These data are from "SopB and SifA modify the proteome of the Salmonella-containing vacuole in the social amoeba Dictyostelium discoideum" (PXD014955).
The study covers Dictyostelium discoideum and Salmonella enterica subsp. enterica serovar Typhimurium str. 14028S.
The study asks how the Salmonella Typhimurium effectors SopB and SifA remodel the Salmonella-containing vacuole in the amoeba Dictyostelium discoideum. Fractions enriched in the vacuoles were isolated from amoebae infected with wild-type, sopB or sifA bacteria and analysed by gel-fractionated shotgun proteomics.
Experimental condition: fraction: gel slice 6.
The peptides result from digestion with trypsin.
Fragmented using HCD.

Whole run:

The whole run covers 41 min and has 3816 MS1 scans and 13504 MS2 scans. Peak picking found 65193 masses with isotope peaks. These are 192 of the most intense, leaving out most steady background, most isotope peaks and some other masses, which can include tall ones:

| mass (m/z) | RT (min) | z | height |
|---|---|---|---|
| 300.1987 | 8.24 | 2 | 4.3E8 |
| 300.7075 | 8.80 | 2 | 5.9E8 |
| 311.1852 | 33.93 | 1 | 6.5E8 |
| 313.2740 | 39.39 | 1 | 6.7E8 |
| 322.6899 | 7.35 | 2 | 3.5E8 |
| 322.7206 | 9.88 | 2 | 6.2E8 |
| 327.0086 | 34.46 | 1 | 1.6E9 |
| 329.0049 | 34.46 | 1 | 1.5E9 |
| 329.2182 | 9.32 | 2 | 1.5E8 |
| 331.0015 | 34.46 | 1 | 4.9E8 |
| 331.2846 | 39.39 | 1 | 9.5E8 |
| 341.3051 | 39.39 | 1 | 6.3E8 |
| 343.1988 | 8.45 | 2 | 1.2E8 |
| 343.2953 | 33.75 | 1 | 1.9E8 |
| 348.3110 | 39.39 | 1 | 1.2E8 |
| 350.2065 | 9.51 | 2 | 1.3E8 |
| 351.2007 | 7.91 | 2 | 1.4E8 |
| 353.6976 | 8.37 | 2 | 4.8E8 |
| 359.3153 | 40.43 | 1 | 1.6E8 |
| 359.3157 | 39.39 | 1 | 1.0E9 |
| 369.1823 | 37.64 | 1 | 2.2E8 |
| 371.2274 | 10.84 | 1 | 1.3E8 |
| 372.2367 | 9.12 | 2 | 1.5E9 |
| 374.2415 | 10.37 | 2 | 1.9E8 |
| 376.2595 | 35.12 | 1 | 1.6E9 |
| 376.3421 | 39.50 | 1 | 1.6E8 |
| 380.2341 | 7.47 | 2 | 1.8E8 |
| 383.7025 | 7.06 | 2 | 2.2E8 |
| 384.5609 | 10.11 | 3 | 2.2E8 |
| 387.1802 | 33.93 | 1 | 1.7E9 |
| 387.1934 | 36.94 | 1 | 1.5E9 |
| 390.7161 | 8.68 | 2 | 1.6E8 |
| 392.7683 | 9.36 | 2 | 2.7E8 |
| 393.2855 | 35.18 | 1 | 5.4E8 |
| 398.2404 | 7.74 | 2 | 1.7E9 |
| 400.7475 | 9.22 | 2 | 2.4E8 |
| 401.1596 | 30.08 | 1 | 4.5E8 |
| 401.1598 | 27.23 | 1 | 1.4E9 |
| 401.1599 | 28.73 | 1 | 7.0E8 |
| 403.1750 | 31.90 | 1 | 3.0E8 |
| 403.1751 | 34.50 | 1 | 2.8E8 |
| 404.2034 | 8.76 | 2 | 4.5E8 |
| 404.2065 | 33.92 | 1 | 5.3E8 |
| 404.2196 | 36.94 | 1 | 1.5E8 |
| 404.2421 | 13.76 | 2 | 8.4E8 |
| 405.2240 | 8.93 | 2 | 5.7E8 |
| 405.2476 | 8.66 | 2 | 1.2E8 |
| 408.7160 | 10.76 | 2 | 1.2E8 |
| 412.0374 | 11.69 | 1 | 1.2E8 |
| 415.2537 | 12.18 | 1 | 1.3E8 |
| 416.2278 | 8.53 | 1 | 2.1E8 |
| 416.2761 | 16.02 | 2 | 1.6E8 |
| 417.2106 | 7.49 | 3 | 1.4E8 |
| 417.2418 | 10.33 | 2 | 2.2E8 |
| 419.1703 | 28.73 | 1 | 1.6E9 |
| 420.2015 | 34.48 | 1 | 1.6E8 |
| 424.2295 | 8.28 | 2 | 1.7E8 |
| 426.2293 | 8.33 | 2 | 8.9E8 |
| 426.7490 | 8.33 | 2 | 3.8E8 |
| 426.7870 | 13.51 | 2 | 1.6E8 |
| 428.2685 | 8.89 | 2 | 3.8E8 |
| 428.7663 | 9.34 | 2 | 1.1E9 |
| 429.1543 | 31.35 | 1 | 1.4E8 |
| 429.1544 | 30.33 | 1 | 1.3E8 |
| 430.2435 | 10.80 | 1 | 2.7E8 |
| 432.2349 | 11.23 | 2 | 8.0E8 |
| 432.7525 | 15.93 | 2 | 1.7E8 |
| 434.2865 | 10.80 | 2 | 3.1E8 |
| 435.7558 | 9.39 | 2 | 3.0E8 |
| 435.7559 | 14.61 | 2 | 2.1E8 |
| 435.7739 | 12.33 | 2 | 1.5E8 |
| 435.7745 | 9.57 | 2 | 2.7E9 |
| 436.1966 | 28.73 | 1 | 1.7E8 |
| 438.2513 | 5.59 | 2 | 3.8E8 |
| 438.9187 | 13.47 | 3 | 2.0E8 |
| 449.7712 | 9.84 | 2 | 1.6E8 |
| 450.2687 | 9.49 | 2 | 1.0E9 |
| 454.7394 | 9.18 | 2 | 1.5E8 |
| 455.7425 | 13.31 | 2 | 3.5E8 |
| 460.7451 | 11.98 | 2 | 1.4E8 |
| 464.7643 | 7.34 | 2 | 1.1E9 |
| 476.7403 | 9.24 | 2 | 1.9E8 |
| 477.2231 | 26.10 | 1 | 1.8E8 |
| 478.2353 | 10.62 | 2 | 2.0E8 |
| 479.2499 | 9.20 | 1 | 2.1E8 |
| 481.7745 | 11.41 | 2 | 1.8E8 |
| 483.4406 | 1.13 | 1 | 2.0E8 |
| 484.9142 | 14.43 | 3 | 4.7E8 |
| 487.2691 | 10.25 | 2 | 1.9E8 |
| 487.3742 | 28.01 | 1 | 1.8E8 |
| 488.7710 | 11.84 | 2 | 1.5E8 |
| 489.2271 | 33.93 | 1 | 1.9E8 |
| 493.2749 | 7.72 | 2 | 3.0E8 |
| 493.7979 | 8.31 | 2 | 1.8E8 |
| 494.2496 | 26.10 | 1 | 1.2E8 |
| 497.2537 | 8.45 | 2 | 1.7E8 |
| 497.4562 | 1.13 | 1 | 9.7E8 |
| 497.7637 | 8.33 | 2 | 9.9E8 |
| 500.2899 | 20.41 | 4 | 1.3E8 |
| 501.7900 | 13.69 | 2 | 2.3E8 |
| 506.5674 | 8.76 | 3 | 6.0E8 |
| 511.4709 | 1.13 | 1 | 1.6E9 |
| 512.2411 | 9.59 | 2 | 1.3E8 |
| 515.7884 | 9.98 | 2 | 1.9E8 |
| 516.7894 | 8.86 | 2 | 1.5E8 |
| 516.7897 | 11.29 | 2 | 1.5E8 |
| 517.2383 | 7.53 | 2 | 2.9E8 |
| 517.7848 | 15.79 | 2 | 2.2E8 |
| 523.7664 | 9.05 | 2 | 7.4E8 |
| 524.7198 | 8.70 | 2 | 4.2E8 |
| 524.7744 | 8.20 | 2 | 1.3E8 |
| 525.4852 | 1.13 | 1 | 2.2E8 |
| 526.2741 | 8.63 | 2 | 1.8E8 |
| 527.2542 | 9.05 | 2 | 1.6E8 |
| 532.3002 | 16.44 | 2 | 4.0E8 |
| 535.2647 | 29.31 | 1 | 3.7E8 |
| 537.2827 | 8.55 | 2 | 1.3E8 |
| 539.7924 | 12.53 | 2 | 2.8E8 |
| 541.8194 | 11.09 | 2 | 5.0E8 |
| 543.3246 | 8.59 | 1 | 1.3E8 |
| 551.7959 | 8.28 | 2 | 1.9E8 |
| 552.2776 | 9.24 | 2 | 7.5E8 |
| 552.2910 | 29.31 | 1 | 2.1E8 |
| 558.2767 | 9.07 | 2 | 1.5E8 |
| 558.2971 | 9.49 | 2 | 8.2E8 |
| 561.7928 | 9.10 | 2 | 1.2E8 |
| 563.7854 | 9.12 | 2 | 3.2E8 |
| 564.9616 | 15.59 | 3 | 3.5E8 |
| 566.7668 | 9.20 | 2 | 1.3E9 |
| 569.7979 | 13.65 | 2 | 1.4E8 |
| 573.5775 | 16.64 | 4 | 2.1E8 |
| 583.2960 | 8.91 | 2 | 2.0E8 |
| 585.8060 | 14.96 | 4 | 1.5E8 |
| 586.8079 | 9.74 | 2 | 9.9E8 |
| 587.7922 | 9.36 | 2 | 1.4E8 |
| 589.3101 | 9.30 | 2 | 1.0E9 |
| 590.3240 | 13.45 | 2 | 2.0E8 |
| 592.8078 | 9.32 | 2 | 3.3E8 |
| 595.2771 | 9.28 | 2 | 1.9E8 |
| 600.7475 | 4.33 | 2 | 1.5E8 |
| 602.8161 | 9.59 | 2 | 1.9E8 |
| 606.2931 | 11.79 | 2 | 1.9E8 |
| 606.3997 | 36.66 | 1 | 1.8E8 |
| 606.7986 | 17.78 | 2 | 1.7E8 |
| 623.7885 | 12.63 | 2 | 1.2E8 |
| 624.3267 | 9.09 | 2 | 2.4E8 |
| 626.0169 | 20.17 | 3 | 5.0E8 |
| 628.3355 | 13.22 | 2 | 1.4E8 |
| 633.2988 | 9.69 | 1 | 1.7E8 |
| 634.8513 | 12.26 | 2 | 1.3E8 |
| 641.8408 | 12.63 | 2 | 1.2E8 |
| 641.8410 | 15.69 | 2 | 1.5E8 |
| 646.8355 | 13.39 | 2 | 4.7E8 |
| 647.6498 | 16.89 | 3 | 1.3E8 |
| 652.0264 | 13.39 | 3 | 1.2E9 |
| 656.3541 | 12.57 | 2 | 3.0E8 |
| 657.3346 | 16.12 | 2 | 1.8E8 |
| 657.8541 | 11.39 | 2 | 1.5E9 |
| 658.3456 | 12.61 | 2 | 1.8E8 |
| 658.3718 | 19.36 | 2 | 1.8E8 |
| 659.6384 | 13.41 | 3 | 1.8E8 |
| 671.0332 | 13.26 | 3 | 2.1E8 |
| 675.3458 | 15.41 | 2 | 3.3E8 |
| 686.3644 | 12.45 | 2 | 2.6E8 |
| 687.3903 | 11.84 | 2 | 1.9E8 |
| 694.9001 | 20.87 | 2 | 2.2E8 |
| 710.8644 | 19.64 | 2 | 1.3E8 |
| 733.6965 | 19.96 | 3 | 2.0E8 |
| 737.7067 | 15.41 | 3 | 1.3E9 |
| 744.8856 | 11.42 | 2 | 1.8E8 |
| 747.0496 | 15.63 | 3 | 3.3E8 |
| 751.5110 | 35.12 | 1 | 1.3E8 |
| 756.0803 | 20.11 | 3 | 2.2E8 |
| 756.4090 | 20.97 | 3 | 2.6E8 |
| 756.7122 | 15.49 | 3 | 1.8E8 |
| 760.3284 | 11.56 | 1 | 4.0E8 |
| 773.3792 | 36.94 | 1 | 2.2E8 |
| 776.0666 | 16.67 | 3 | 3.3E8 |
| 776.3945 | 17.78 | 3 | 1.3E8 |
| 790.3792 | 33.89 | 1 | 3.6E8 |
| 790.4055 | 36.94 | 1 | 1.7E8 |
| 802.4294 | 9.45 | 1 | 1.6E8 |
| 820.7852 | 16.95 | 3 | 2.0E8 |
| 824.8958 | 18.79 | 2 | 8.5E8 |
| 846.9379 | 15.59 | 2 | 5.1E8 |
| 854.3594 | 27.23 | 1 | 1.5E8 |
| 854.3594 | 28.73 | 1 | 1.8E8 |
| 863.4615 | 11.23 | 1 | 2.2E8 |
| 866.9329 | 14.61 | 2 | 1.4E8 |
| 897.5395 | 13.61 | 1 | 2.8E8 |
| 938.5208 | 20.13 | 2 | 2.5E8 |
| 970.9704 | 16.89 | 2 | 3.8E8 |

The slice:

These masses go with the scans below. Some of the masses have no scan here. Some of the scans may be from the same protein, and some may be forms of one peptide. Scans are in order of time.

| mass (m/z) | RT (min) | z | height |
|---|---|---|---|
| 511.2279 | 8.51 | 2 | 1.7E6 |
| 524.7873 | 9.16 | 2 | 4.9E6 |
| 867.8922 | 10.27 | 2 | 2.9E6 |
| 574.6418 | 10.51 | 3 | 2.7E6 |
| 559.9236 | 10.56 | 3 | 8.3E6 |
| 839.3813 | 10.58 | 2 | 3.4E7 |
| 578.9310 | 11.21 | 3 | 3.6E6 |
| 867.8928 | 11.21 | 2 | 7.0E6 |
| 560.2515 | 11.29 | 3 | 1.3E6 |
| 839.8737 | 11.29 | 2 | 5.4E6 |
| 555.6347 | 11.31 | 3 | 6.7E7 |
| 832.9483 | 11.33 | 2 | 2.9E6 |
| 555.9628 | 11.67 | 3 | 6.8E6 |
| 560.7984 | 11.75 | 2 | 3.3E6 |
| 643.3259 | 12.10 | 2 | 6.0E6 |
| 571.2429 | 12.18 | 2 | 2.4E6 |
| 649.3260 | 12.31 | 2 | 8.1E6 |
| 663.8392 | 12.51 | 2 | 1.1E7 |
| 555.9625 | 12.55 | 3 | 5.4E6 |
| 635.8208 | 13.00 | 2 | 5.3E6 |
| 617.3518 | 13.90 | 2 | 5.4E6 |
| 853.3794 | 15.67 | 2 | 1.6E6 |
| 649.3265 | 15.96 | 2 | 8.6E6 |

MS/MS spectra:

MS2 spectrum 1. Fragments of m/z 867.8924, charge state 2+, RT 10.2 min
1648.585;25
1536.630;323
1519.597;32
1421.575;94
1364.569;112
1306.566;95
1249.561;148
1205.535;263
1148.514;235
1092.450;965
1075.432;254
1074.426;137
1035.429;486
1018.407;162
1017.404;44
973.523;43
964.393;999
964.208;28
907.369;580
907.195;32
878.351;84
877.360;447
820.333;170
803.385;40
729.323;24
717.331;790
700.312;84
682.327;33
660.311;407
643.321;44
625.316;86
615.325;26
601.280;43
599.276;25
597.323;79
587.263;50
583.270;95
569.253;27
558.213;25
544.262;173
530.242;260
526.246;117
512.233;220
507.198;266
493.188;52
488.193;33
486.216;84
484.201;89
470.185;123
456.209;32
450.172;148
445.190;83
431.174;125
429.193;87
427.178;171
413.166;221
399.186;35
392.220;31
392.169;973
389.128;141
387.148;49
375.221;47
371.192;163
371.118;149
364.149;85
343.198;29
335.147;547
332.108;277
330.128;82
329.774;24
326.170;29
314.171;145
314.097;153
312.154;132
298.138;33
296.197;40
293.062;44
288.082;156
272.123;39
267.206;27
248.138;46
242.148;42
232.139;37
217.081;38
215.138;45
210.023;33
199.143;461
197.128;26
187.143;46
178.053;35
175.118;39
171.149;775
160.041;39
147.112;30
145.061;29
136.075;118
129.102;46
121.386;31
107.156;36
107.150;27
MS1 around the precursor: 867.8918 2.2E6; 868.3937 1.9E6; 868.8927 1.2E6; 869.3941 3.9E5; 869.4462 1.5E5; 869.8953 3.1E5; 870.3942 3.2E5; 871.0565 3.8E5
Fragment assignments:
| m/z | ion |
|---|---|
| 171.149 | a2 |
| 175.118 | y1 |
| 187.143 | internal TI-CO |
| 197.128 | internal TI-H2O |
| 199.143 | b2 |
| 215.138 | internal TI |
| 217.081 | internal DT |
| 242.148 | internal IQ |
| 314.097 | internal DDT-H2O |
| 314.171 | b3 |
| 330.128 | internal VDD |
| 332.108 | internal DDT |
| 335.147 | y2 |
| 343.198 | internal TIQ |
| 429.193 | b4 |
| 431.174 | internal VDDT |
| 445.190 | internal DDTI |
| 507.198 | y3 |
| 512.233 | b5-H2O |
| 530.242 | b5 |
| 625.316 | b6-H2O |
| 643.321 | b6 |
| 700.312 | y5-NH3 |
| 717.331 | y5 |
| 877.360 | y6 |
| 964.393 | y7 |
| 1075.432 | y8-NH3 |
| 1092.450 | y8 |
| 1205.535 | y9 |
| 1519.597 | y12-NH3 |
| 1536.630 | y12 |
Assignment: VVDDTIQSC[Carbamidomethyl]PID[Carbamidomethyl]C[Carbamidomethyl]R, 50%; or VVD[Carbamidomethyl]DTIQSC[Carbamidomethyl]PIDC[Carbamidomethyl]R, 15%
The peaks do not settle the modification site.

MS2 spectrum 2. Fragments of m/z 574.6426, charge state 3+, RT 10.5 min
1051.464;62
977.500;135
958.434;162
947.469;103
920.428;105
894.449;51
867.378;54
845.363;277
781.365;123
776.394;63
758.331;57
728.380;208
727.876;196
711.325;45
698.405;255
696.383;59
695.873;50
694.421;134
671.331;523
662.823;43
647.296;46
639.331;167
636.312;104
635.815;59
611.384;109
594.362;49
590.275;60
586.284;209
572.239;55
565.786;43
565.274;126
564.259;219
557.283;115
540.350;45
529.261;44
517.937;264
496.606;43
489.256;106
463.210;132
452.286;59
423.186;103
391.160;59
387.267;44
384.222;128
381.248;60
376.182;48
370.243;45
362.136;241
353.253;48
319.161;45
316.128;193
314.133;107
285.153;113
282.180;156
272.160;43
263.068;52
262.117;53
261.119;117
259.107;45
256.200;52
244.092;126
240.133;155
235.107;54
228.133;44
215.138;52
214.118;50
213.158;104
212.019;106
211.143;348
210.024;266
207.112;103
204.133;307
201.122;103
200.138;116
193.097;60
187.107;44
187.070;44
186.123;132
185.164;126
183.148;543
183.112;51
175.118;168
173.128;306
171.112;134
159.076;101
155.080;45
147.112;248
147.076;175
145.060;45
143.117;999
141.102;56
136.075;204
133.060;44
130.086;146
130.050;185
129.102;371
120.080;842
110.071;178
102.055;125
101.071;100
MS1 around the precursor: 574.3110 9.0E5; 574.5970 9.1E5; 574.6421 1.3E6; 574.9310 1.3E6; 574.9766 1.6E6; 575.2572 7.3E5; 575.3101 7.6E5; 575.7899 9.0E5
Fragment assignments:
| m/z | ion |
|---|---|
| 101.071 | immonium Q |
| 110.071 | immonium H |
| 143.117 | a2 |
| 171.112 | b2 |
| 175.118 | y1 |
| 282.180 | internal PLA |
| 285.153 | internal AVN |
| 353.253 | a4 |
| 381.248 | b4 |
| 384.222 | internal AVNV |
| 423.186 | y6^2 |
| 452.286 | b5 |
| 517.937 | y13^3 |
| 529.261 | y8^2 |
| 564.259 | y4 |
| 586.284 | y9^2 |
| 594.362 | internal PLAVNV |
| 635.815 | y10^2 |
| 639.331 | y11-CH4SO^2 |
| 662.823 | y11-NH3^2 |
| 671.331 | y11^2 |
| 695.873 | y12-CH4SO^2 |
| 727.876 | y12^2 |
| 728.380 | y12^2 13C |
| 758.331 | y5 |
| 776.394 | y13^2 |
| 781.365 | y6-CH4SO |
| 845.363 | y6 |
| 894.449 | y7-CH4SO |
| 958.434 | y7 |
Assignment: AVPLAVNVISH[Carbamidomethyl]NM[Oxidation]QR, 90%

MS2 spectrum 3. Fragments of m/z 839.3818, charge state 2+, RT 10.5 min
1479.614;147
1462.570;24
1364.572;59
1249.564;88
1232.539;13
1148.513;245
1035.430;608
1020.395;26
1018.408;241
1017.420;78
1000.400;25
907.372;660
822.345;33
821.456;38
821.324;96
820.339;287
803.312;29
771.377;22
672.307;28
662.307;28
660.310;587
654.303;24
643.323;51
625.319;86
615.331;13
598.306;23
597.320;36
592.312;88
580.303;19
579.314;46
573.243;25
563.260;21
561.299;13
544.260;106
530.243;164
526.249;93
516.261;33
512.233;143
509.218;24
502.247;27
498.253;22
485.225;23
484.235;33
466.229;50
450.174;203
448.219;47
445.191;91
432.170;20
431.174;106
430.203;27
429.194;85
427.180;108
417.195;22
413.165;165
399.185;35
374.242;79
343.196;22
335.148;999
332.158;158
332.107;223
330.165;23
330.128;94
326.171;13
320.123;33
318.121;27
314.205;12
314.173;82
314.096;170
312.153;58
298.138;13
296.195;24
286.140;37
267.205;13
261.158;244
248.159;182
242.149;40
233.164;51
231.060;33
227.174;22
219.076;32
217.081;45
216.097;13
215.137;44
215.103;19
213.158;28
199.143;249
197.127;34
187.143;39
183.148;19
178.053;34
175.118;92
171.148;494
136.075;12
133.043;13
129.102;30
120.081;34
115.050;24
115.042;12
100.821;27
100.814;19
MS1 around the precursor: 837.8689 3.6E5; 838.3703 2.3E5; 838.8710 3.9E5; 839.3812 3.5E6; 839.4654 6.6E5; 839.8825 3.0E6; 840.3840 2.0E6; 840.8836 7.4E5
Fragment assignments:
| m/z | ion |
|---|---|
| 133.043 | immonium C(cam) |
| 171.148 | a2 |
| 175.118 | y1 |
| 187.143 | internal TI-CO |
| 197.127 | internal TI-H2O |
| 199.143 | b2 |
| 215.103 | internal VD |
| 215.137 | internal TI |
| 216.097 | internal QS |
| 217.081 | internal DT |
| 231.060 | internal DD |
| 242.149 | internal IQ |
| 312.153 | internal DTI-H2O |
| 314.096 | internal DDT-H2O |
| 314.173 | b3 |
| 318.121 | y2-NH3 |
| 326.171 | internal PID |
| 330.128 | internal VDD |
| 330.165 | internal DTI |
| 332.107 | internal DDT |
| 335.148 | y2 |
| 343.196 | internal TIQ |
| 429.194 | b4 |
| 431.174 | internal VDDT |
| 445.191 | internal DDTI |
| 450.174 | y3 |
| 502.247 | a5 |
| 509.218 | y8-H2O^2 |
| 512.233 | b5-H2O |
| 530.243 | b5 |
| 563.260 | y4 |
| 615.331 | a6 |
| 625.319 | b6-H2O |
| 643.323 | b6 |
| 660.310 | y5 |
| 771.377 | b7 |
| 803.312 | y6-NH3 |
| 820.339 | y6 |
| 907.372 | y7 |
| 1017.420 | y8-H2O |
| 1018.408 | y8-NH3 |
| 1035.430 | y8 |
| 1148.513 | y9 |
| 1232.539 | y10-NH3 |
| 1249.564 | y10 |
| 1479.614 | y12 |
Assignment: VVDDTIQSC[Carbamidomethyl]PIDC[Carbamidomethyl]R, 99%

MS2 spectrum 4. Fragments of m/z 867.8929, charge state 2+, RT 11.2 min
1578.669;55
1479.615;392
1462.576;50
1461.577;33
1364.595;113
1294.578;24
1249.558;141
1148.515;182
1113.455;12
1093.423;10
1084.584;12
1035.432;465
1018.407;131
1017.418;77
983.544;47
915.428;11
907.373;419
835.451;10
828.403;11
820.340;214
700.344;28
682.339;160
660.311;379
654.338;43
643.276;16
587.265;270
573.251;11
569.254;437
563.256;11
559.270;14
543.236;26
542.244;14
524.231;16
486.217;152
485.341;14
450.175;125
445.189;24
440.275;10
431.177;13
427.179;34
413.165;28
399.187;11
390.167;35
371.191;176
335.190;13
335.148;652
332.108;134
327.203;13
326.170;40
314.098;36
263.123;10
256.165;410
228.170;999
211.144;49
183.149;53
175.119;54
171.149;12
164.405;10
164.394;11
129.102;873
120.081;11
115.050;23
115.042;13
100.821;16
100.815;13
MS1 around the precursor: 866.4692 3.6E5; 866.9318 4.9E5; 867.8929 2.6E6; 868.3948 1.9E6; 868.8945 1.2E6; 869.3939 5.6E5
Compared with scan 3, this peptide measures about 57.02 Da heavier. Shared peaks include that scan's y4, y5, y6, y7, y8, y9, y10 and y12. Moved by the same mass: that scan's b2 to 256.165, b3 to 371.191, b4 to 486.217, b5 to 587.265, b6 to 700.344.
Fragment assignments:
| m/z | ion |
|---|---|
| 129.102 | a1 |
| 175.119 | y1 |
| 183.149 | internal PI-CO |
| 211.144 | internal PI |
| 228.170 | a2 |
| 256.165 | b2 |
| 314.098 | internal DDT-H2O |
| 326.170 | internal PID |
| 332.108 | internal DDT |
| 335.148 | y2 |
| 371.191 | b3 |
| 431.177 | internal VDDT |
| 445.189 | y7-H2O^2 |
| 450.175 | y3 |
| 486.217 | b4 |
| 559.270 | a5 |
| 563.256 | y4 |
| 569.254 | b5-H2O |
| 587.265 | b5 |
| 660.311 | y5 |
| 682.339 | b6-H2O |
| 700.344 | b6 |
| 820.340 | y6 |
| 828.403 | b7 |
| 907.373 | y7 |
| 1017.418 | y8-H2O |
| 1018.407 | y8-NH3 |
| 1035.432 | y8 |
| 1148.515 | y9 |
| 1249.558 | y10 |
| 1364.595 | y11 |
| 1462.576 | y12-NH3 |
| 1479.615 | y12 |
| 1578.669 | y13 |
Assignment: [Carbamidomethyl]-VVDDTIQSC[Carbamidomethyl]PIDC[Carbamidomethyl]R, 85%

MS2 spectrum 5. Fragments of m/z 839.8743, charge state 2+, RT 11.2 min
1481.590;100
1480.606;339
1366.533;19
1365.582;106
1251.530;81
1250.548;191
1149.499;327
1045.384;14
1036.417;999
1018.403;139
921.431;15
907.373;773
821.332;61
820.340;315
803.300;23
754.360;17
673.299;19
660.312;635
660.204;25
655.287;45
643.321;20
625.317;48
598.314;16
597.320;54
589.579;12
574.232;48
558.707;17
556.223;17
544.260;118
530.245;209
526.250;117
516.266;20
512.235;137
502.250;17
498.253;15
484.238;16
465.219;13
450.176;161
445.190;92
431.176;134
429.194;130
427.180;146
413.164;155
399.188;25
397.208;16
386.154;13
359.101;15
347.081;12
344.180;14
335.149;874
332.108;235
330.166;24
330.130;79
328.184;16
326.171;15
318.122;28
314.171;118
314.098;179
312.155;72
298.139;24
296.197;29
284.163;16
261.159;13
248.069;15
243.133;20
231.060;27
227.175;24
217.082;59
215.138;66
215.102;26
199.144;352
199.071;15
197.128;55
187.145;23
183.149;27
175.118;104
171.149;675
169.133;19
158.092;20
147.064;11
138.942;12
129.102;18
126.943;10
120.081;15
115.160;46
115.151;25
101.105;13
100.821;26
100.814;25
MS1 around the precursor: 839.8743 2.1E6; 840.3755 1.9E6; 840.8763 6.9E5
Relative to scan 3, the neutral mass is about 0.98 Da heavier. Recurring here: that scan's b4, b5, y1, y2, y3, y5, y6 and y7. Shifted by that mass: scan 3's y8 to 1036.417, y9 to 1149.499, y10 to 1250.548, y12 to 1480.606.
Fragment assignments:
| m/z | ion |
|---|---|
| 158.092 | y1-NH3 |
| 171.149 | a2 |
| 175.118 | y1 |
| 187.145 | internal TI-CO |
| 197.128 | internal TI-H2O |
| 199.071 | internal DT-H2O |
| 199.144 | b2 |
| 215.102 | internal VD |
| 215.138 | internal TI |
| 217.082 | internal DT |
| 231.060 | internal DD |
| 243.133 | internal IQ[Deamidated] |
| 248.069 | internal SC[Carbamidomethyl] |
| 312.155 | internal DTI-H2O |
| 314.098 | internal DDT-H2O |
| 314.171 | b3 |
| 318.122 | y2-NH3 |
| 326.171 | internal PID |
| 330.130 | internal VDD |
| 330.166 | internal DTI |
| 332.108 | internal DDT |
| 335.149 | y2 |
| 344.180 | internal TIQ[Deamidated] |
| 429.194 | b4 |
| 431.176 | internal VDDT |
| 445.190 | y7-H2O^2 |
| 450.176 | y3 |
| 502.250 | a5 |
| 512.235 | b5-H2O |
| 530.245 | b5 |
| 625.317 | b6-H2O |
| 660.312 | y5 |
| 754.360 | b7-H2O |
| 820.340 | y6 |
| 907.373 | y7 |
| 1018.403 | y8-H2O |
| 1036.417 | y8 |
| 1149.499 | y9 |
| 1250.548 | y10 |
| 1365.582 | y11 |
| 1480.606 | y12 |
Assignment: VVDDTIQ[Deamidated]SC[Carbamidomethyl]PIDC[Carbamidomethyl]R, 99%

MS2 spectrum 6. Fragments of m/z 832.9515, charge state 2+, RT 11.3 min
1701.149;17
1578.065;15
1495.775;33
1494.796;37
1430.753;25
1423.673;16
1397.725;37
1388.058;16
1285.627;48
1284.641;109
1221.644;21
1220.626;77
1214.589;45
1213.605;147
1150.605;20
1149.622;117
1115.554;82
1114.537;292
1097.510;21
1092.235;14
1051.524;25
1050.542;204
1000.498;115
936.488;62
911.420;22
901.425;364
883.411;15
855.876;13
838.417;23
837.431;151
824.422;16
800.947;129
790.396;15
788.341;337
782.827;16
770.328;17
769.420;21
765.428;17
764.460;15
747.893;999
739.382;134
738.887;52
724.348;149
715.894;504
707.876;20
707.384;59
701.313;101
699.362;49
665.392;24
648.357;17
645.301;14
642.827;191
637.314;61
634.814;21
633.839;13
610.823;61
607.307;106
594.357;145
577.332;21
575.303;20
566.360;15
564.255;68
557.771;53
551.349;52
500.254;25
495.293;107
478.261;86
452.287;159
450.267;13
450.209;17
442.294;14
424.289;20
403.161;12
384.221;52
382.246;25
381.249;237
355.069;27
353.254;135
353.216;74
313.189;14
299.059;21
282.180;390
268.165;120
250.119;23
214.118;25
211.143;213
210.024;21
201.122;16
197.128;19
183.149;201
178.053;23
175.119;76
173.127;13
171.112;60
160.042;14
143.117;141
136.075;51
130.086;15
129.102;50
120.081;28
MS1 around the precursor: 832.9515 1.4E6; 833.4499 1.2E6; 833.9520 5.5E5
Relative to scan 2, this peptide measures about 57.02 Da lighter. Recurring here: scan 2's b2, b4, b5, y1 and y4. Moved by the same mass, divided by the ion's charge: that scan's y5 to 701.313, y6 to 788.341, y7 to 901.425, y9^2 to 557.771, y10^2 to 607.307.
Fragment assignments:
| m/z | ion |
|---|---|
| 143.117 | a2 |
| 171.112 | b2 |
| 173.127 | internal IS-CO |
| 175.119 | y1 |
| 183.149 | internal PL-CO |
| 197.128 | internal VP |
| 201.122 | internal IS |
| 211.143 | internal PL |
| 214.118 | internal VN |
| 268.165 | b3 |
| 282.180 | internal PLA |
| 353.254 | a4 |
| 381.249 | b4 |
| 384.221 | internal AVNV |
| 424.289 | a5 |
| 450.209 | y3 |
| 452.287 | b5 |
| 495.293 | internal PLAVN |
| 500.254 | y4-CH4SO |
| 551.349 | b6 |
| 557.771 | y9^2 |
| 564.255 | y4 |
| 575.303 | y10-CH4SO^2 |
| 594.357 | internal PLAVNV |
| 607.307 | y10^2 |
| 610.823 | y11-CH4SO^2 |
| 637.314 | y5-CH4SO |
| 642.827 | y11^2 |
| 665.392 | b7 |
| 699.362 | y12^2 |
| 701.313 | y5 |
| 715.894 | y13-CH4SO^2 |
| 724.348 | y6-CH4SO |
| 738.887 | y13-H2O^2 |
| 739.382 | y13-NH3^2 |
| 747.893 | y13^2 |
| 764.460 | b8 |
| 770.328 | y6-H2O |
| 788.341 | y6 |
| 800.947 | precursor-CH4SO^2 |
| 824.422 | precursor-NH3^2 |
| 837.431 | y7-CH4SO |
| 883.411 | y7-H2O |
| 901.425 | y7 |
| 1000.498 | y8 |
| 1050.542 | y9-CH4SO |
| 1097.510 | y9-NH3 |
| 1114.537 | y9 |
| 1213.605 | y10 |
| 1284.641 | y11 |
| 1397.725 | y12 |
| 1494.796 | y13 |
Assignment: AVPLAVNVISHNM[Oxidation]QR, 99%

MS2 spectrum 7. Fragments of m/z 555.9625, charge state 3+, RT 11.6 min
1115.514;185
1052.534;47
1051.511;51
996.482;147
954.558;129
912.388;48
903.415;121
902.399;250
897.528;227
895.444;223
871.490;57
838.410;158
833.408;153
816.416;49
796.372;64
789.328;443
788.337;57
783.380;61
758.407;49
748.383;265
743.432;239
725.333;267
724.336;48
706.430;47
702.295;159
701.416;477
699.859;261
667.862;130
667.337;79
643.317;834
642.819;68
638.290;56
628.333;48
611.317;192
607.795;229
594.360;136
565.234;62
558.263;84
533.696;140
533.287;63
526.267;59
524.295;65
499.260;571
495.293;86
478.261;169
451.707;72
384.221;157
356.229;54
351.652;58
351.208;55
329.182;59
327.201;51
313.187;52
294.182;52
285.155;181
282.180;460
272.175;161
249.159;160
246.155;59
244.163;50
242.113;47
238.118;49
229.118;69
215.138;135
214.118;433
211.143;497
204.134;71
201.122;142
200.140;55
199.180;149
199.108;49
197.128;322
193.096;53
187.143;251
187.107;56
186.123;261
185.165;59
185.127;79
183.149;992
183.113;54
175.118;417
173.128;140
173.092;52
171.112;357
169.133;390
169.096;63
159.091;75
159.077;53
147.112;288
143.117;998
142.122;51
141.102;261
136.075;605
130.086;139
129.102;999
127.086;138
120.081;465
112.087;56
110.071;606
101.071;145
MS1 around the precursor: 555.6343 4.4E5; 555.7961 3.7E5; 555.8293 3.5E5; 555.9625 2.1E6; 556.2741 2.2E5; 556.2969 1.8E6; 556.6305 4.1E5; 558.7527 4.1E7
Against scan 6, the neutral mass is about 0.98 Da heavier. The peaks in common include that scan's b2 and y1. Moved by the same mass: that scan's y4 to 565.234, y5 to 702.295, y6 to 789.328, y7 to 902.399, y9 to 1115.514.
Fragment assignments:
| m/z | ion |
|---|---|
| 110.071 | immonium H |
| 112.087 | immonium R-NH3 |
| 143.117 | a2 |
| 171.112 | b2 |
| 175.118 | y1 |
| 282.180 | internal PLA |
| 285.155 | internal AVN |
| 313.187 | internal VNV |
| 327.201 | internal NVI |
| 351.652 | y5^2 |
| 384.221 | internal AVNV |
| 451.707 | y7^2 |
| 495.293 | internal PLAVN |
| 499.260 | y13^3 |
| 526.267 | y9-CH4SO^2 |
| 558.263 | y9^2 |
| 565.234 | y4 |
| 594.360 | internal PLAVNV |
| 607.795 | y10^2 |
| 611.317 | y11-CH4SO^2 |
| 643.317 | y11^2 |
| 667.862 | y12-CH4SO^2 |
| 699.859 | y12^2 |
| 702.295 | y5 |
| 725.333 | y6-CH4SO |
| 748.383 | y13^2 |
| 789.328 | y6 |
| 838.410 | y7-CH4SO |
| 902.399 | y7 |
| 1115.514 | y9 |
Assignment: AVPLAVNVISHNM[Oxidation]Q[Deamidated]R, 55%; or AVPLAVNVISHN[Deamidated]M[Oxidation]QR, 40%
The peaks do not settle the modification site.

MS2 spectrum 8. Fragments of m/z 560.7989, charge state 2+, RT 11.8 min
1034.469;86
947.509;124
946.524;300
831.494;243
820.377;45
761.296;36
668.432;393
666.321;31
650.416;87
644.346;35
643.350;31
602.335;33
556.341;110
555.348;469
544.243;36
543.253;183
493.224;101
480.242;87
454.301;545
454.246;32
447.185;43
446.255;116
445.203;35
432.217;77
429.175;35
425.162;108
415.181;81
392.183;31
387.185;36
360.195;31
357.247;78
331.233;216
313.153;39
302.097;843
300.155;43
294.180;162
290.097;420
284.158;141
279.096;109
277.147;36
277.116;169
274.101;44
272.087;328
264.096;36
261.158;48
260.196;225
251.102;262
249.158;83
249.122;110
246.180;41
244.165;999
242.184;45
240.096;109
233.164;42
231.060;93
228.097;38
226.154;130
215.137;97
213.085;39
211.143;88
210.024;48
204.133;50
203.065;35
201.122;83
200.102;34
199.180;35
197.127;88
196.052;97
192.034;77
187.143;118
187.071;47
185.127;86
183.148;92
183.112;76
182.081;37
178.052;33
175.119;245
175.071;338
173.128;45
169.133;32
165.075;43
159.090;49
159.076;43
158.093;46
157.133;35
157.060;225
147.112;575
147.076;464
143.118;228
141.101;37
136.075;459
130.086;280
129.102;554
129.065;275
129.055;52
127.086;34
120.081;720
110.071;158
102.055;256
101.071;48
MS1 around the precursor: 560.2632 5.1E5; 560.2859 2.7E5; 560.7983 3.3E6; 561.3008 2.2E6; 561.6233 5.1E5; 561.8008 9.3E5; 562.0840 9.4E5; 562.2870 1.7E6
Fragment assignments:
| m/z | ion |
|---|---|
| 129.102 | y1-H2O |
| 130.086 | y1-NH3 |
| 136.075 | immonium Y |
| 147.076 | a2 |
| 147.112 | y1 |
| 157.060 | b2-H2O |
| 175.071 | b2 |
| 183.148 | internal PL-CO |
| 187.143 | internal LT-CO |
| 197.127 | internal LT-H2O |
| 203.065 | internal SD |
| 211.143 | internal PL |
| 215.137 | internal LT |
| 226.154 | y2-H2O |
| 244.165 | y2 |
| 251.102 | internal DY-CO |
| 272.087 | b3-H2O |
| 279.096 | internal DY |
| 290.097 | b3 |
| 357.247 | y3 |
| 392.183 | internal DYL |
| 454.301 | y4 |
| 493.224 | internal DYLT |
| 555.348 | y5 |
| 650.416 | y6-H2O |
| 668.432 | y6 |
| 831.494 | y7 |
| 946.524 | y8 |
Assignment: SSDYLTPLPK, 99%

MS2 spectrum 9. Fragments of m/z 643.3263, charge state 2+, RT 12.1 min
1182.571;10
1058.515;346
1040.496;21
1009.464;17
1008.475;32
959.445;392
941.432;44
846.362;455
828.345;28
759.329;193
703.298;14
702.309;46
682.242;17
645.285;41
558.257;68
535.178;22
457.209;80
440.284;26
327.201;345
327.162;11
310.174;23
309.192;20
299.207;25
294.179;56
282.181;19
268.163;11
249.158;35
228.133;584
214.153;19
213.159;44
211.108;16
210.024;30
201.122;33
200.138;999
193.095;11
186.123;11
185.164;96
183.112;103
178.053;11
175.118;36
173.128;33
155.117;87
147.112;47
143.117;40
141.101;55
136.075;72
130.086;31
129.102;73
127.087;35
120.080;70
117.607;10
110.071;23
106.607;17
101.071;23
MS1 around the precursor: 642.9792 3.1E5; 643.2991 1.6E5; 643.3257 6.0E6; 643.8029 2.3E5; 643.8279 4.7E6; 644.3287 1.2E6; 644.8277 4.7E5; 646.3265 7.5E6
Fragment assignments:
| m/z | ion |
|---|---|
| 120.080 | immonium F |
| 129.102 | y1-H2O |
| 130.086 | y1-NH3 |
| 147.112 | y1 |
| 173.128 | internal LS-CO |
| 183.112 | internal LS-H2O |
| 185.164 | internal IV-CO |
| 200.138 | a2 |
| 201.122 | internal LS |
| 211.108 | b2-NH3 |
| 213.159 | internal IV |
| 228.133 | b2 |
| 294.179 | y2 |
| 299.207 | a3 |
| 309.192 | b3-H2O |
| 310.174 | b3-NH3 |
| 327.201 | b3 |
| 440.284 | b4 |
| 457.209 | y3 |
| 558.257 | y4 |
| 645.285 | y5 |
| 702.309 | y6 |
| 759.329 | y7 |
| 828.345 | y8-H2O |
| 846.362 | y8 |
| 941.432 | y9-H2O |
| 959.445 | y9 |
| 1040.496 | y10-H2O |
| 1058.515 | y10 |
Assignment: NIVLSGGSTM[Dioxidation]FK, 90%

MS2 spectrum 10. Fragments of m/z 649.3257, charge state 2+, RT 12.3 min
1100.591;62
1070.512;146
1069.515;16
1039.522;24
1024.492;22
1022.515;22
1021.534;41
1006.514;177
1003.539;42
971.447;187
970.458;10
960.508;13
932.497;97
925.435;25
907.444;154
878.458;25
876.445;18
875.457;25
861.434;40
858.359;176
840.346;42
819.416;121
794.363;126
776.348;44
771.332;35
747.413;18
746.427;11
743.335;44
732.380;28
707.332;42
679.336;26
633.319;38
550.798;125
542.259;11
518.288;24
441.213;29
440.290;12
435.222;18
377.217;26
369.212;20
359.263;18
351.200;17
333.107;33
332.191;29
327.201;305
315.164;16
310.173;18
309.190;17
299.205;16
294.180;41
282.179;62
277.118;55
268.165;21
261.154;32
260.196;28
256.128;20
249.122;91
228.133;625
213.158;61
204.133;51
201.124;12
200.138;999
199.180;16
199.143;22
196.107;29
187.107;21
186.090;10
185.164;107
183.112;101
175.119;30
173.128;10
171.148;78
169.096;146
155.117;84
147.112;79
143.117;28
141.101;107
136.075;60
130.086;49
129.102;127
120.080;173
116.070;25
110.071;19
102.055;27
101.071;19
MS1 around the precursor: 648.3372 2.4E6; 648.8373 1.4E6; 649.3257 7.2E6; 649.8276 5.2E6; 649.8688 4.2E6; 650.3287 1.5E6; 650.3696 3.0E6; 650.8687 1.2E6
Compared with scan 9, this peptide measures about 12.00 Da heavier. Shared peaks include scan 9's b2, b3, b4, y1 and y2. Moved by the same mass: that scan's y8 to 858.359, y9 to 971.447, y10 to 1070.512.
Fragment assignments:
| m/z | ion |
|---|---|
| 120.080 | immonium F |
| 129.102 | y1-H2O |
| 130.086 | y1-NH3 |
| 147.112 | y1 |
| 185.164 | internal IV-CO |
| 200.138 | a2 |
| 213.158 | internal IV |
| 228.133 | b2 |
| 294.180 | y2 |
| 299.205 | a3 |
| 309.190 | b3-H2O |
| 310.173 | b3-NH3 |
| 327.201 | b3 |
| 377.217 | y3-CH4SO |
| 440.290 | b4 |
| 441.213 | y3 |
| 542.259 | y4 |
| 679.336 | y7-CH4SO |
| 743.335 | y7 |
| 794.363 | y8-CH4SO |
| 840.346 | y8-H2O |
| 858.359 | y8 |
| 907.444 | y9-CH4SO |
| 971.447 | y9 |
| 1006.514 | y10-CH4SO |
| 1070.512 | y10 |
Assignment: NIVLS[Formyl]GGSTM[Oxidation]FK, 75%; or NIVLSGGS[Formyl]TM[Oxidation]FK, 10%
The peaks do not settle the modification site.

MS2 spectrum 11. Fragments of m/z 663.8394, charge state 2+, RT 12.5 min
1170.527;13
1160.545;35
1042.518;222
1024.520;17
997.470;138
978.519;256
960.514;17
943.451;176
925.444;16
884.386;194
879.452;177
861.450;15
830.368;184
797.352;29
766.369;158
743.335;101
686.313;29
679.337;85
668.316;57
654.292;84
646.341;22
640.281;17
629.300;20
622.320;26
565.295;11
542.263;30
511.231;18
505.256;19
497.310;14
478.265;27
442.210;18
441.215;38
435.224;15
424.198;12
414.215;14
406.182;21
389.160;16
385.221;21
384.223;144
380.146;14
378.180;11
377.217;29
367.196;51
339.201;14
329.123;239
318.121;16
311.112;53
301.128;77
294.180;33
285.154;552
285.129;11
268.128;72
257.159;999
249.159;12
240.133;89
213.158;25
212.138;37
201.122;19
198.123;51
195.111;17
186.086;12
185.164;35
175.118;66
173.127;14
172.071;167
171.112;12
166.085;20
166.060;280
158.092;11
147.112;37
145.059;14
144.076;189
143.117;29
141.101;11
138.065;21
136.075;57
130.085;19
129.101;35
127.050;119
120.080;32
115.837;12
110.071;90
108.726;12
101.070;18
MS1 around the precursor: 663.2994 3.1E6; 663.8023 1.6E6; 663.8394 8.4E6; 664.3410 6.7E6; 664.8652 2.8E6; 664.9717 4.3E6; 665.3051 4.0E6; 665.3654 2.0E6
Against scan 9, the neutral mass is about 41.03 Da heavier. The peaks in common include that scan's y1 and y2. Moved by the same mass: that scan's y5 to 686.313 (y6 here), y6 to 743.335 (y7 here).
Fragment assignments:
| m/z | ion |
|---|---|
| 120.080 | immonium F |
| 127.050 | internal SG-H2O |
| 129.101 | y1-H2O |
| 130.085 | y1-NH3 |
| 144.076 | a1 |
| 145.059 | internal SG |
| 147.112 | y1 |
| 172.071 | b1 |
| 173.127 | internal LS-CO |
| 185.164 | internal IV-CO |
| 201.122 | internal LS |
| 213.158 | internal IV |
| 257.159 | a2 |
| 268.128 | b2-NH3 |
| 285.154 | b2 |
| 294.180 | y2 |
| 367.196 | b3-NH3 |
| 377.217 | y3-CH4SO |
| 384.223 | b3 |
| 441.215 | y3 |
| 478.265 | y4-CH4SO |
| 497.310 | b4 |
| 542.263 | y4 |
| 565.295 | y5-CH4SO |
| 622.320 | y6-CH4SO |
| 679.337 | y7-CH4SO |
| 686.313 | y6 |
| 743.335 | y7 |
| 766.369 | y8-CH4SO |
| 830.368 | y8 |
| 879.452 | y9-CH4SO |
| 925.444 | y9-H2O |
| 943.451 | y9 |
| 978.519 | y10-CH4SO |
| 1042.518 | y10 |
Assignment: [Carbamidomethyl]-NIVLSGGSTM[Oxidation]FK, 85%

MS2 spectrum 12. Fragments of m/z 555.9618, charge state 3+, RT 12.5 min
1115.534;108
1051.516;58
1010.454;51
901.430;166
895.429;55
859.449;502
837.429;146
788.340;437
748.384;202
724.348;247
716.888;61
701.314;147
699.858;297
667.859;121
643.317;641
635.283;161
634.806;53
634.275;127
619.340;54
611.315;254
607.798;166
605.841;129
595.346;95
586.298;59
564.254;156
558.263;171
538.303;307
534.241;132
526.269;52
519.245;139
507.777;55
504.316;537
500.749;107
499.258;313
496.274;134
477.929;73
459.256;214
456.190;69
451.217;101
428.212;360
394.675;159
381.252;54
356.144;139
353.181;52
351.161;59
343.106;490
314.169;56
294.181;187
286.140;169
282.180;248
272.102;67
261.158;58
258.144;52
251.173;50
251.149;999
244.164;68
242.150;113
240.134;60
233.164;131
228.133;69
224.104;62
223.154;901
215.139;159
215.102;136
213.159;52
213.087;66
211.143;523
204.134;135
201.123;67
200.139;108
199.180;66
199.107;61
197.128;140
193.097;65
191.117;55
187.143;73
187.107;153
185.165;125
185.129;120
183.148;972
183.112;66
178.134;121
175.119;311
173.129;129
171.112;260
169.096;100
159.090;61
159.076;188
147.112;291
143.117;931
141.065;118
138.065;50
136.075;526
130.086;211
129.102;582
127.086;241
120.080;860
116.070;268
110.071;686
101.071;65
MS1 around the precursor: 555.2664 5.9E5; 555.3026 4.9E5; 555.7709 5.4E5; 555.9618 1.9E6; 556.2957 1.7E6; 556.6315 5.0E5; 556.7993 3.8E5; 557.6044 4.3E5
Compared with scan 6, this peptide measures about 0.98 Da heavier. Shared peaks include scan 6's b2, b4, y1, y4, y5, y6 and y7. Shifted by that mass, divided by the ion's charge: scan 6's y9 to 1115.534, y9^2 to 558.263, y10^2 to 607.798, y11^2 to 643.317, y12^2 to 699.858.
Fragment assignments:
| m/z | ion |
|---|---|
| 101.071 | immonium Q |
| 110.071 | immonium H |
| 143.117 | a2 |
| 171.112 | b2 |
| 175.119 | y1 |
| 282.180 | internal PLA |
| 286.140 | internal AVN[Deamidated] |
| 314.169 | internal VN[Deamidated]V |
| 351.161 | y5^2 |
| 381.252 | b4 |
| 394.675 | y6^2 |
| 451.217 | y7^2 |
| 496.274 | internal PLAVN[Deamidated] |
| 499.258 | y13^3 |
| 500.749 | y8^2 |
| 526.269 | y9-CH4SO^2 |
| 558.263 | y9^2 |
| 564.254 | y4 |
| 595.346 | internal PLAVN[Deamidated]V |
| 607.798 | y10^2 |
| 611.315 | y11-CH4SO^2 |
| 634.806 | y11-NH3^2 |
| 643.317 | y11^2 |
| 667.859 | y12-CH4SO^2 |
| 699.858 | y12^2 |
| 701.314 | y5 |
| 724.348 | y6-CH4SO |
| 748.384 | y13^2 |
| 788.340 | y6 |
| 837.429 | y7-CH4SO |
| 901.430 | y7 |
| 1115.534 | y9 |
Assignment: AVPLAVN[Deamidated]VISHNM[Oxidation]QR, 99%

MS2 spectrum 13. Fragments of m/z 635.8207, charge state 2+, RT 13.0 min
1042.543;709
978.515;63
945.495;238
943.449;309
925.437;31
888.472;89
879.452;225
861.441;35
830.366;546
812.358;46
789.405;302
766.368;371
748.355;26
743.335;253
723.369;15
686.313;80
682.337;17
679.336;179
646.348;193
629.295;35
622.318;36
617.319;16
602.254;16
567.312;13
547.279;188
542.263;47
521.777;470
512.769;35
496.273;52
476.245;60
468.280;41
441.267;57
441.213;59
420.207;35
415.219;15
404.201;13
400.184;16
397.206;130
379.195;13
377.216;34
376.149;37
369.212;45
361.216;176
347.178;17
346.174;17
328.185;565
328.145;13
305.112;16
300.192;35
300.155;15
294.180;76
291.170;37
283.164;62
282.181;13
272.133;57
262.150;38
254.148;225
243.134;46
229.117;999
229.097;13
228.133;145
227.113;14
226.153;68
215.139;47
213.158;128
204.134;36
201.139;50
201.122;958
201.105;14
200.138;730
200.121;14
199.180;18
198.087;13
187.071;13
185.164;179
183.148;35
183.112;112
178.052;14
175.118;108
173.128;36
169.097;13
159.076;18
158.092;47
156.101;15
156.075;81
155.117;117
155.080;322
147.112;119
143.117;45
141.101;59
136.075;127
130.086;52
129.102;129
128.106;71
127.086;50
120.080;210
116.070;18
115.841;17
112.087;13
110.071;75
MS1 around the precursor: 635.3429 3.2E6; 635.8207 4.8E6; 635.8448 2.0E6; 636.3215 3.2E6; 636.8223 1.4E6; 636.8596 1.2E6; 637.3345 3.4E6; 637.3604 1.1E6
Against scan 11, the neutral mass is about 56.04 Da lighter. Shared peaks include that scan's y1, y2, y3, y4, y6, y7, y8 and y9. Moved by the same mass: that scan's b2 to 229.117, b3 to 328.185, b4 to 441.267.
Fragment assignments:
| m/z | ion |
|---|---|
| 120.080 | immonium F |
| 129.102 | y1-H2O |
| 130.086 | y1-NH3 |
| 147.112 | y1 |
| 185.164 | internal IV-CO |
| 201.122 | a2 |
| 213.158 | internal IV |
| 229.117 | b2 |
| 294.180 | y2 |
| 300.192 | a3 |
| 328.185 | b3 |
| 377.216 | y3-CH4SO |
| 441.213 | y3 |
| 441.267 | b4 |
| 542.263 | y4 |
| 567.312 | b6-H2O |
| 622.318 | y6-CH4SO |
| 629.295 | y5 |
| 679.336 | y7-CH4SO |
| 686.313 | y6 |
| 743.335 | y7 |
| 766.368 | y8-CH4SO |
| 812.358 | y8-H2O |
| 830.366 | y8 |
| 879.452 | y9-CH4SO |
| 925.437 | y9-H2O |
| 943.449 | y9 |
| 978.515 | y10-CH4SO |
Assignment: N[Deamidated]IVLSGGSTM[Oxidation]FK, 99%

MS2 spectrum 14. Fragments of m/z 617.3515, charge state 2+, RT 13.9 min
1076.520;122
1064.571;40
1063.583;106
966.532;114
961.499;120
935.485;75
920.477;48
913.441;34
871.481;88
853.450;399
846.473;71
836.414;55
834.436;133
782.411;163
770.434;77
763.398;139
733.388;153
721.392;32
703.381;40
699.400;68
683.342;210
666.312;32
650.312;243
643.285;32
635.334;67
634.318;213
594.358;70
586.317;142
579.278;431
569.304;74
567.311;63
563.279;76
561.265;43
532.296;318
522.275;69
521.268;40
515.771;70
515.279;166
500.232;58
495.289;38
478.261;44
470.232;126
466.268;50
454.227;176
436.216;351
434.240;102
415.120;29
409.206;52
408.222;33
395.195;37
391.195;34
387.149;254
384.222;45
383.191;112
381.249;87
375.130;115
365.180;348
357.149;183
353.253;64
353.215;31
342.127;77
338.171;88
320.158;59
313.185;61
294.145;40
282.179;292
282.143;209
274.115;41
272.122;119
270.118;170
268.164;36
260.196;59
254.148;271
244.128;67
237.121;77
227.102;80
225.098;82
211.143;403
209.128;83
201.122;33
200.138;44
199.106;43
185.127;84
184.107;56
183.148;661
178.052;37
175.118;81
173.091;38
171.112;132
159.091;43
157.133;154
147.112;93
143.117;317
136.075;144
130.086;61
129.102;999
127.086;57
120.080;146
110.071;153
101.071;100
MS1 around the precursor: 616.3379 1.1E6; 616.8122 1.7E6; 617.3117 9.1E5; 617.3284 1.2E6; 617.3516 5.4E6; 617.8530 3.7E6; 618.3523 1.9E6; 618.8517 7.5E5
Against scan 6, this peptide measures about 431.20 Da lighter. Recurring here: that scan's b2, b3 and b4. Moved by the same mass: scan 6's y5 to 270.118 (y2 here), y6 to 357.149 (y3 here), y7 to 470.232 (y4 here), y8 to 569.304 (y5 here), y9 to 683.342 (y6 here).
Fragment assignments:
| m/z | ion |
|---|---|
| 110.071 | immonium H |
| 143.117 | a2 |
| 171.112 | b2 |
| 268.164 | b3 |
| 270.118 | y2 |
| 282.179 | internal PLA |
| 313.185 | internal VNV |
| 353.253 | a4 |
| 357.149 | y3 |
| 381.249 | b4 |
| 383.191 | y7-NH3^2 |
| 384.222 | internal AVNV |
| 470.232 | y4 |
| 495.289 | internal PLAVN |
| 532.296 | y10^2 |
| 569.304 | y5 |
| 594.358 | internal PLAVNV |
| 666.312 | y6-NH3 |
| 683.342 | y6 |
| 782.411 | y7 |
| 836.414 | y8-NH3 |
| 853.450 | y8 |
| 966.532 | y9 |
| 1063.583 | y10 |
Assignment: AVPLAVNVISHN, 99%

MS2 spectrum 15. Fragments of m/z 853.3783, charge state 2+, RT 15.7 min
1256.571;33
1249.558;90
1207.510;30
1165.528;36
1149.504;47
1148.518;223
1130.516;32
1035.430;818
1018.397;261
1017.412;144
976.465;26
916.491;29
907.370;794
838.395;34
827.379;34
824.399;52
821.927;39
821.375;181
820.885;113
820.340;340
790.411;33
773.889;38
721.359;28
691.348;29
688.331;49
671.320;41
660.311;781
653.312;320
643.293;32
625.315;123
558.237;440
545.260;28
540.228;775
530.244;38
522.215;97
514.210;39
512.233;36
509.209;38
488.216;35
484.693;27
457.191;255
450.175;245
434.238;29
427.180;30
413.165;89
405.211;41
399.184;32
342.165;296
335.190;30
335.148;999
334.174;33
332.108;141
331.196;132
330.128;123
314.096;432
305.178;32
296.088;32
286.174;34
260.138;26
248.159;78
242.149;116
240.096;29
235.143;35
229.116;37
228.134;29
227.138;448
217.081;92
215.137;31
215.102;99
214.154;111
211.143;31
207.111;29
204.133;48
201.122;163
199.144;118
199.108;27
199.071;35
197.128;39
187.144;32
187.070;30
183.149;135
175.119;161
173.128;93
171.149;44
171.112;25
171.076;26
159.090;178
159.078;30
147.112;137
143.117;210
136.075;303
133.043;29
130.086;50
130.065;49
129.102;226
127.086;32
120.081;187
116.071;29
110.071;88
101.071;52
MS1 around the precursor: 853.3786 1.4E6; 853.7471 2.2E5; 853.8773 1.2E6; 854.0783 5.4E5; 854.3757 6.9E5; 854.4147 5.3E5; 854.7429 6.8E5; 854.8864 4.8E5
Relative to scan 3, the neutral mass is about 27.99 Da heavier. Shared peaks include that scan's y2, y3, y5, y6, y7, y8, y9 and y10. Shifted by that mass: scan 3's b2 to 227.138, b3 to 342.165, b4 to 457.191, b5 to 558.237, b6 to 671.320.
Fragment assignments:
| m/z | ion |
|---|---|
| 101.071 | immonium Q |
| 133.043 | immonium C(cam) |
| 175.119 | y1 |
| 183.149 | internal PI-CO |
| 187.144 | internal TI-CO |
| 197.128 | internal TI-H2O |
| 199.071 | internal DT-H2O |
| 199.144 | a2 |
| 201.122 | internal ID-CO |
| 211.143 | internal PI |
| 214.154 | internal IQ-CO |
| 215.102 | internal VD |
| 215.137 | internal TI |
| 217.081 | internal DT |
| 227.138 | b2 |
| 229.116 | internal ID |
| 242.149 | internal IQ |
| 314.096 | internal DDT-H2O |
| 330.128 | internal VDD |
| 332.108 | internal DDT |
| 335.148 | y2 |
| 342.165 | b3 |
| 450.175 | y3 |
| 457.191 | b4 |
| 509.209 | y8-H2O^2 |
| 530.244 | a5 |
| 540.228 | b5-H2O |
| 558.237 | b5 |
| 653.312 | b6-H2O |
| 660.311 | y5 |
| 671.320 | b6 |
| 820.340 | y6 |
| 907.370 | y7 |
| 1017.412 | y8-H2O |
| 1018.397 | y8-NH3 |
| 1035.430 | y8 |
| 1148.518 | y9 |
| 1249.558 | y10 |
| 1256.571 | b11 |
Assignment: [Formyl]-VVDDTIQSC[Carbamidomethyl]PIDC[Carbamidomethyl]R, 90%

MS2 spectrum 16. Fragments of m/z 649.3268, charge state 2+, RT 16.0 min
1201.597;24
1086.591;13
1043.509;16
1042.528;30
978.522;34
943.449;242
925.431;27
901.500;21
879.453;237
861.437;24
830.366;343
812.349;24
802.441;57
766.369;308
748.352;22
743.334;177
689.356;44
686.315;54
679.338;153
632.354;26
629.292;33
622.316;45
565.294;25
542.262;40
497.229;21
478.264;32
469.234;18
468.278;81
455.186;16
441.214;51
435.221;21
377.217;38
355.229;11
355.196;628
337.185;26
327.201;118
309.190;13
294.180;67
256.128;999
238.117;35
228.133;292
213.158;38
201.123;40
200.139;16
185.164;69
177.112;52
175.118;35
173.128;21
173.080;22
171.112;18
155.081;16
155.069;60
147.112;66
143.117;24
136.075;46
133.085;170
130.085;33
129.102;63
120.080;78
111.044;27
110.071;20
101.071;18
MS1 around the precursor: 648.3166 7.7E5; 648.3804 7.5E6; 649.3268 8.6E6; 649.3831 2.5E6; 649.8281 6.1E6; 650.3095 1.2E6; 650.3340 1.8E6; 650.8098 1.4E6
Against scan 11, the neutral mass is about 29.03 Da lighter. Recurring here: scan 11's y2, y3, y4, y6, y7, y8, y9 and y10. Shifted by that mass: scan 11's b2 to 256.128, b3 to 355.196, b4 to 468.278.
Fragment assignments:
| m/z | ion |
|---|---|
| 120.080 | immonium F |
| 129.102 | y1-H2O |
| 130.085 | y1-NH3 |
| 147.112 | y1 |
| 173.128 | internal LS-CO |
| 185.164 | internal IV-CO |
| 201.123 | internal LS |
| 213.158 | internal IV |
| 228.133 | a2 |
| 238.117 | b2-H2O |
| 256.128 | b2 |
| 294.180 | y2 |
| 327.201 | a3 |
| 337.185 | b3-H2O |
| 355.196 | b3 |
| 377.217 | y3-CH4SO |
| 441.214 | y3 |
| 468.278 | b4 |
| 478.264 | y4-CH4SO |
| 542.262 | y4 |
| 565.294 | y5-CH4SO |
| 622.316 | y6-CH4SO |
| 629.292 | y5 |
| 679.338 | y7-CH4SO |
| 686.315 | y6 |
| 743.334 | y7 |
| 766.369 | y8-CH4SO |
| 812.349 | y8-H2O |
| 830.366 | y8 |
| 879.453 | y9-CH4SO |
| 925.431 | y9-H2O |
| 943.449 | y9 |
| 978.522 | y10-CH4SO |
| 1042.528 | y10 |
Assignment: [Formyl]-NIVLSGGSTM[Oxidation]FK, 85%

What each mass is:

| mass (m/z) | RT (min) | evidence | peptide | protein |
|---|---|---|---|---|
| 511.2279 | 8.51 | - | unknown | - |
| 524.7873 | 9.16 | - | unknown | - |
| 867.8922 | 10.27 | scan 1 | VVDDTIQSC[Carbamidomethyl]PID[Carbamidomethyl]C[Carbamidomethyl]R (uncertain) | arpC, if the peptide is right |
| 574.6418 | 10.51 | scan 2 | AVPLAVNVISH[Carbamidomethyl]NM[Oxidation]QR | arpC |
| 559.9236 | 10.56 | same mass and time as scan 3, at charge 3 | VVDDTIQSC[Carbamidomethyl]PIDC[Carbamidomethyl]R | arpC |
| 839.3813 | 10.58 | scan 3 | VVDDTIQSC[Carbamidomethyl]PIDC[Carbamidomethyl]R | arpC |
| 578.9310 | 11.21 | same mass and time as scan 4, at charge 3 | [Carbamidomethyl]-VVDDTIQSC[Carbamidomethyl]PIDC[Carbamidomethyl]R | arpC |
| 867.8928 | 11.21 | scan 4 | [Carbamidomethyl]-VVDDTIQSC[Carbamidomethyl]PIDC[Carbamidomethyl]R | arpC |
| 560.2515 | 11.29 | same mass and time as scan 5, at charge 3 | VVDDTIQ[Deamidated]SC[Carbamidomethyl]PIDC[Carbamidomethyl]R | arpC |
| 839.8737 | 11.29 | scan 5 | VVDDTIQ[Deamidated]SC[Carbamidomethyl]PIDC[Carbamidomethyl]R | arpC |
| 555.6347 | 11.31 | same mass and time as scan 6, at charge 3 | AVPLAVNVISHNM[Oxidation]QR | arpC |
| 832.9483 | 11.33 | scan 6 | AVPLAVNVISHNM[Oxidation]QR | arpC |
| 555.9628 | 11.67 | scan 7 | AVPLAVNVISHNM[Oxidation]Q[Deamidated]R (site uncertain) | arpC |
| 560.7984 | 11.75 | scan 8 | SSDYLTPLPK | arpC |
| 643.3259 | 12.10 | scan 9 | NIVLSGGSTM[Dioxidation]FK | arpC |
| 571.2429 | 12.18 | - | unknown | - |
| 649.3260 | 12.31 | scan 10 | NIVLS[Formyl]GGSTM[Oxidation]FK (site uncertain) | arpC |
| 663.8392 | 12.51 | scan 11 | [Carbamidomethyl]-NIVLSGGSTM[Oxidation]FK | arpC |
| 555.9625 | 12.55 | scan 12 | AVPLAVN[Deamidated]VISHNM[Oxidation]QR | arpC |
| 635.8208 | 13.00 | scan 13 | N[Deamidated]IVLSGGSTM[Oxidation]FK | arpC |
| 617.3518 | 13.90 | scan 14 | AVPLAVNVISHN | arpC |
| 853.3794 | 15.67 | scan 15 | [Formyl]-VVDDTIQSC[Carbamidomethyl]PIDC[Carbamidomethyl]R | arpC |
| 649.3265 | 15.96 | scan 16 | [Formyl]-NIVLSGGSTM[Oxidation]FK | arpC |

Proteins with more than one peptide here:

- Scans 2, 3, 4, 5, 6, 7, 8, 9, 10, 11, 12, 13, 14, 15 and 16: 5 peptides of Actin-related protein 3 (arpC, P42528). These scans cover residues 289-312, 318-329 and 360-374 of its 418 residues. Scan 1 may belong here too.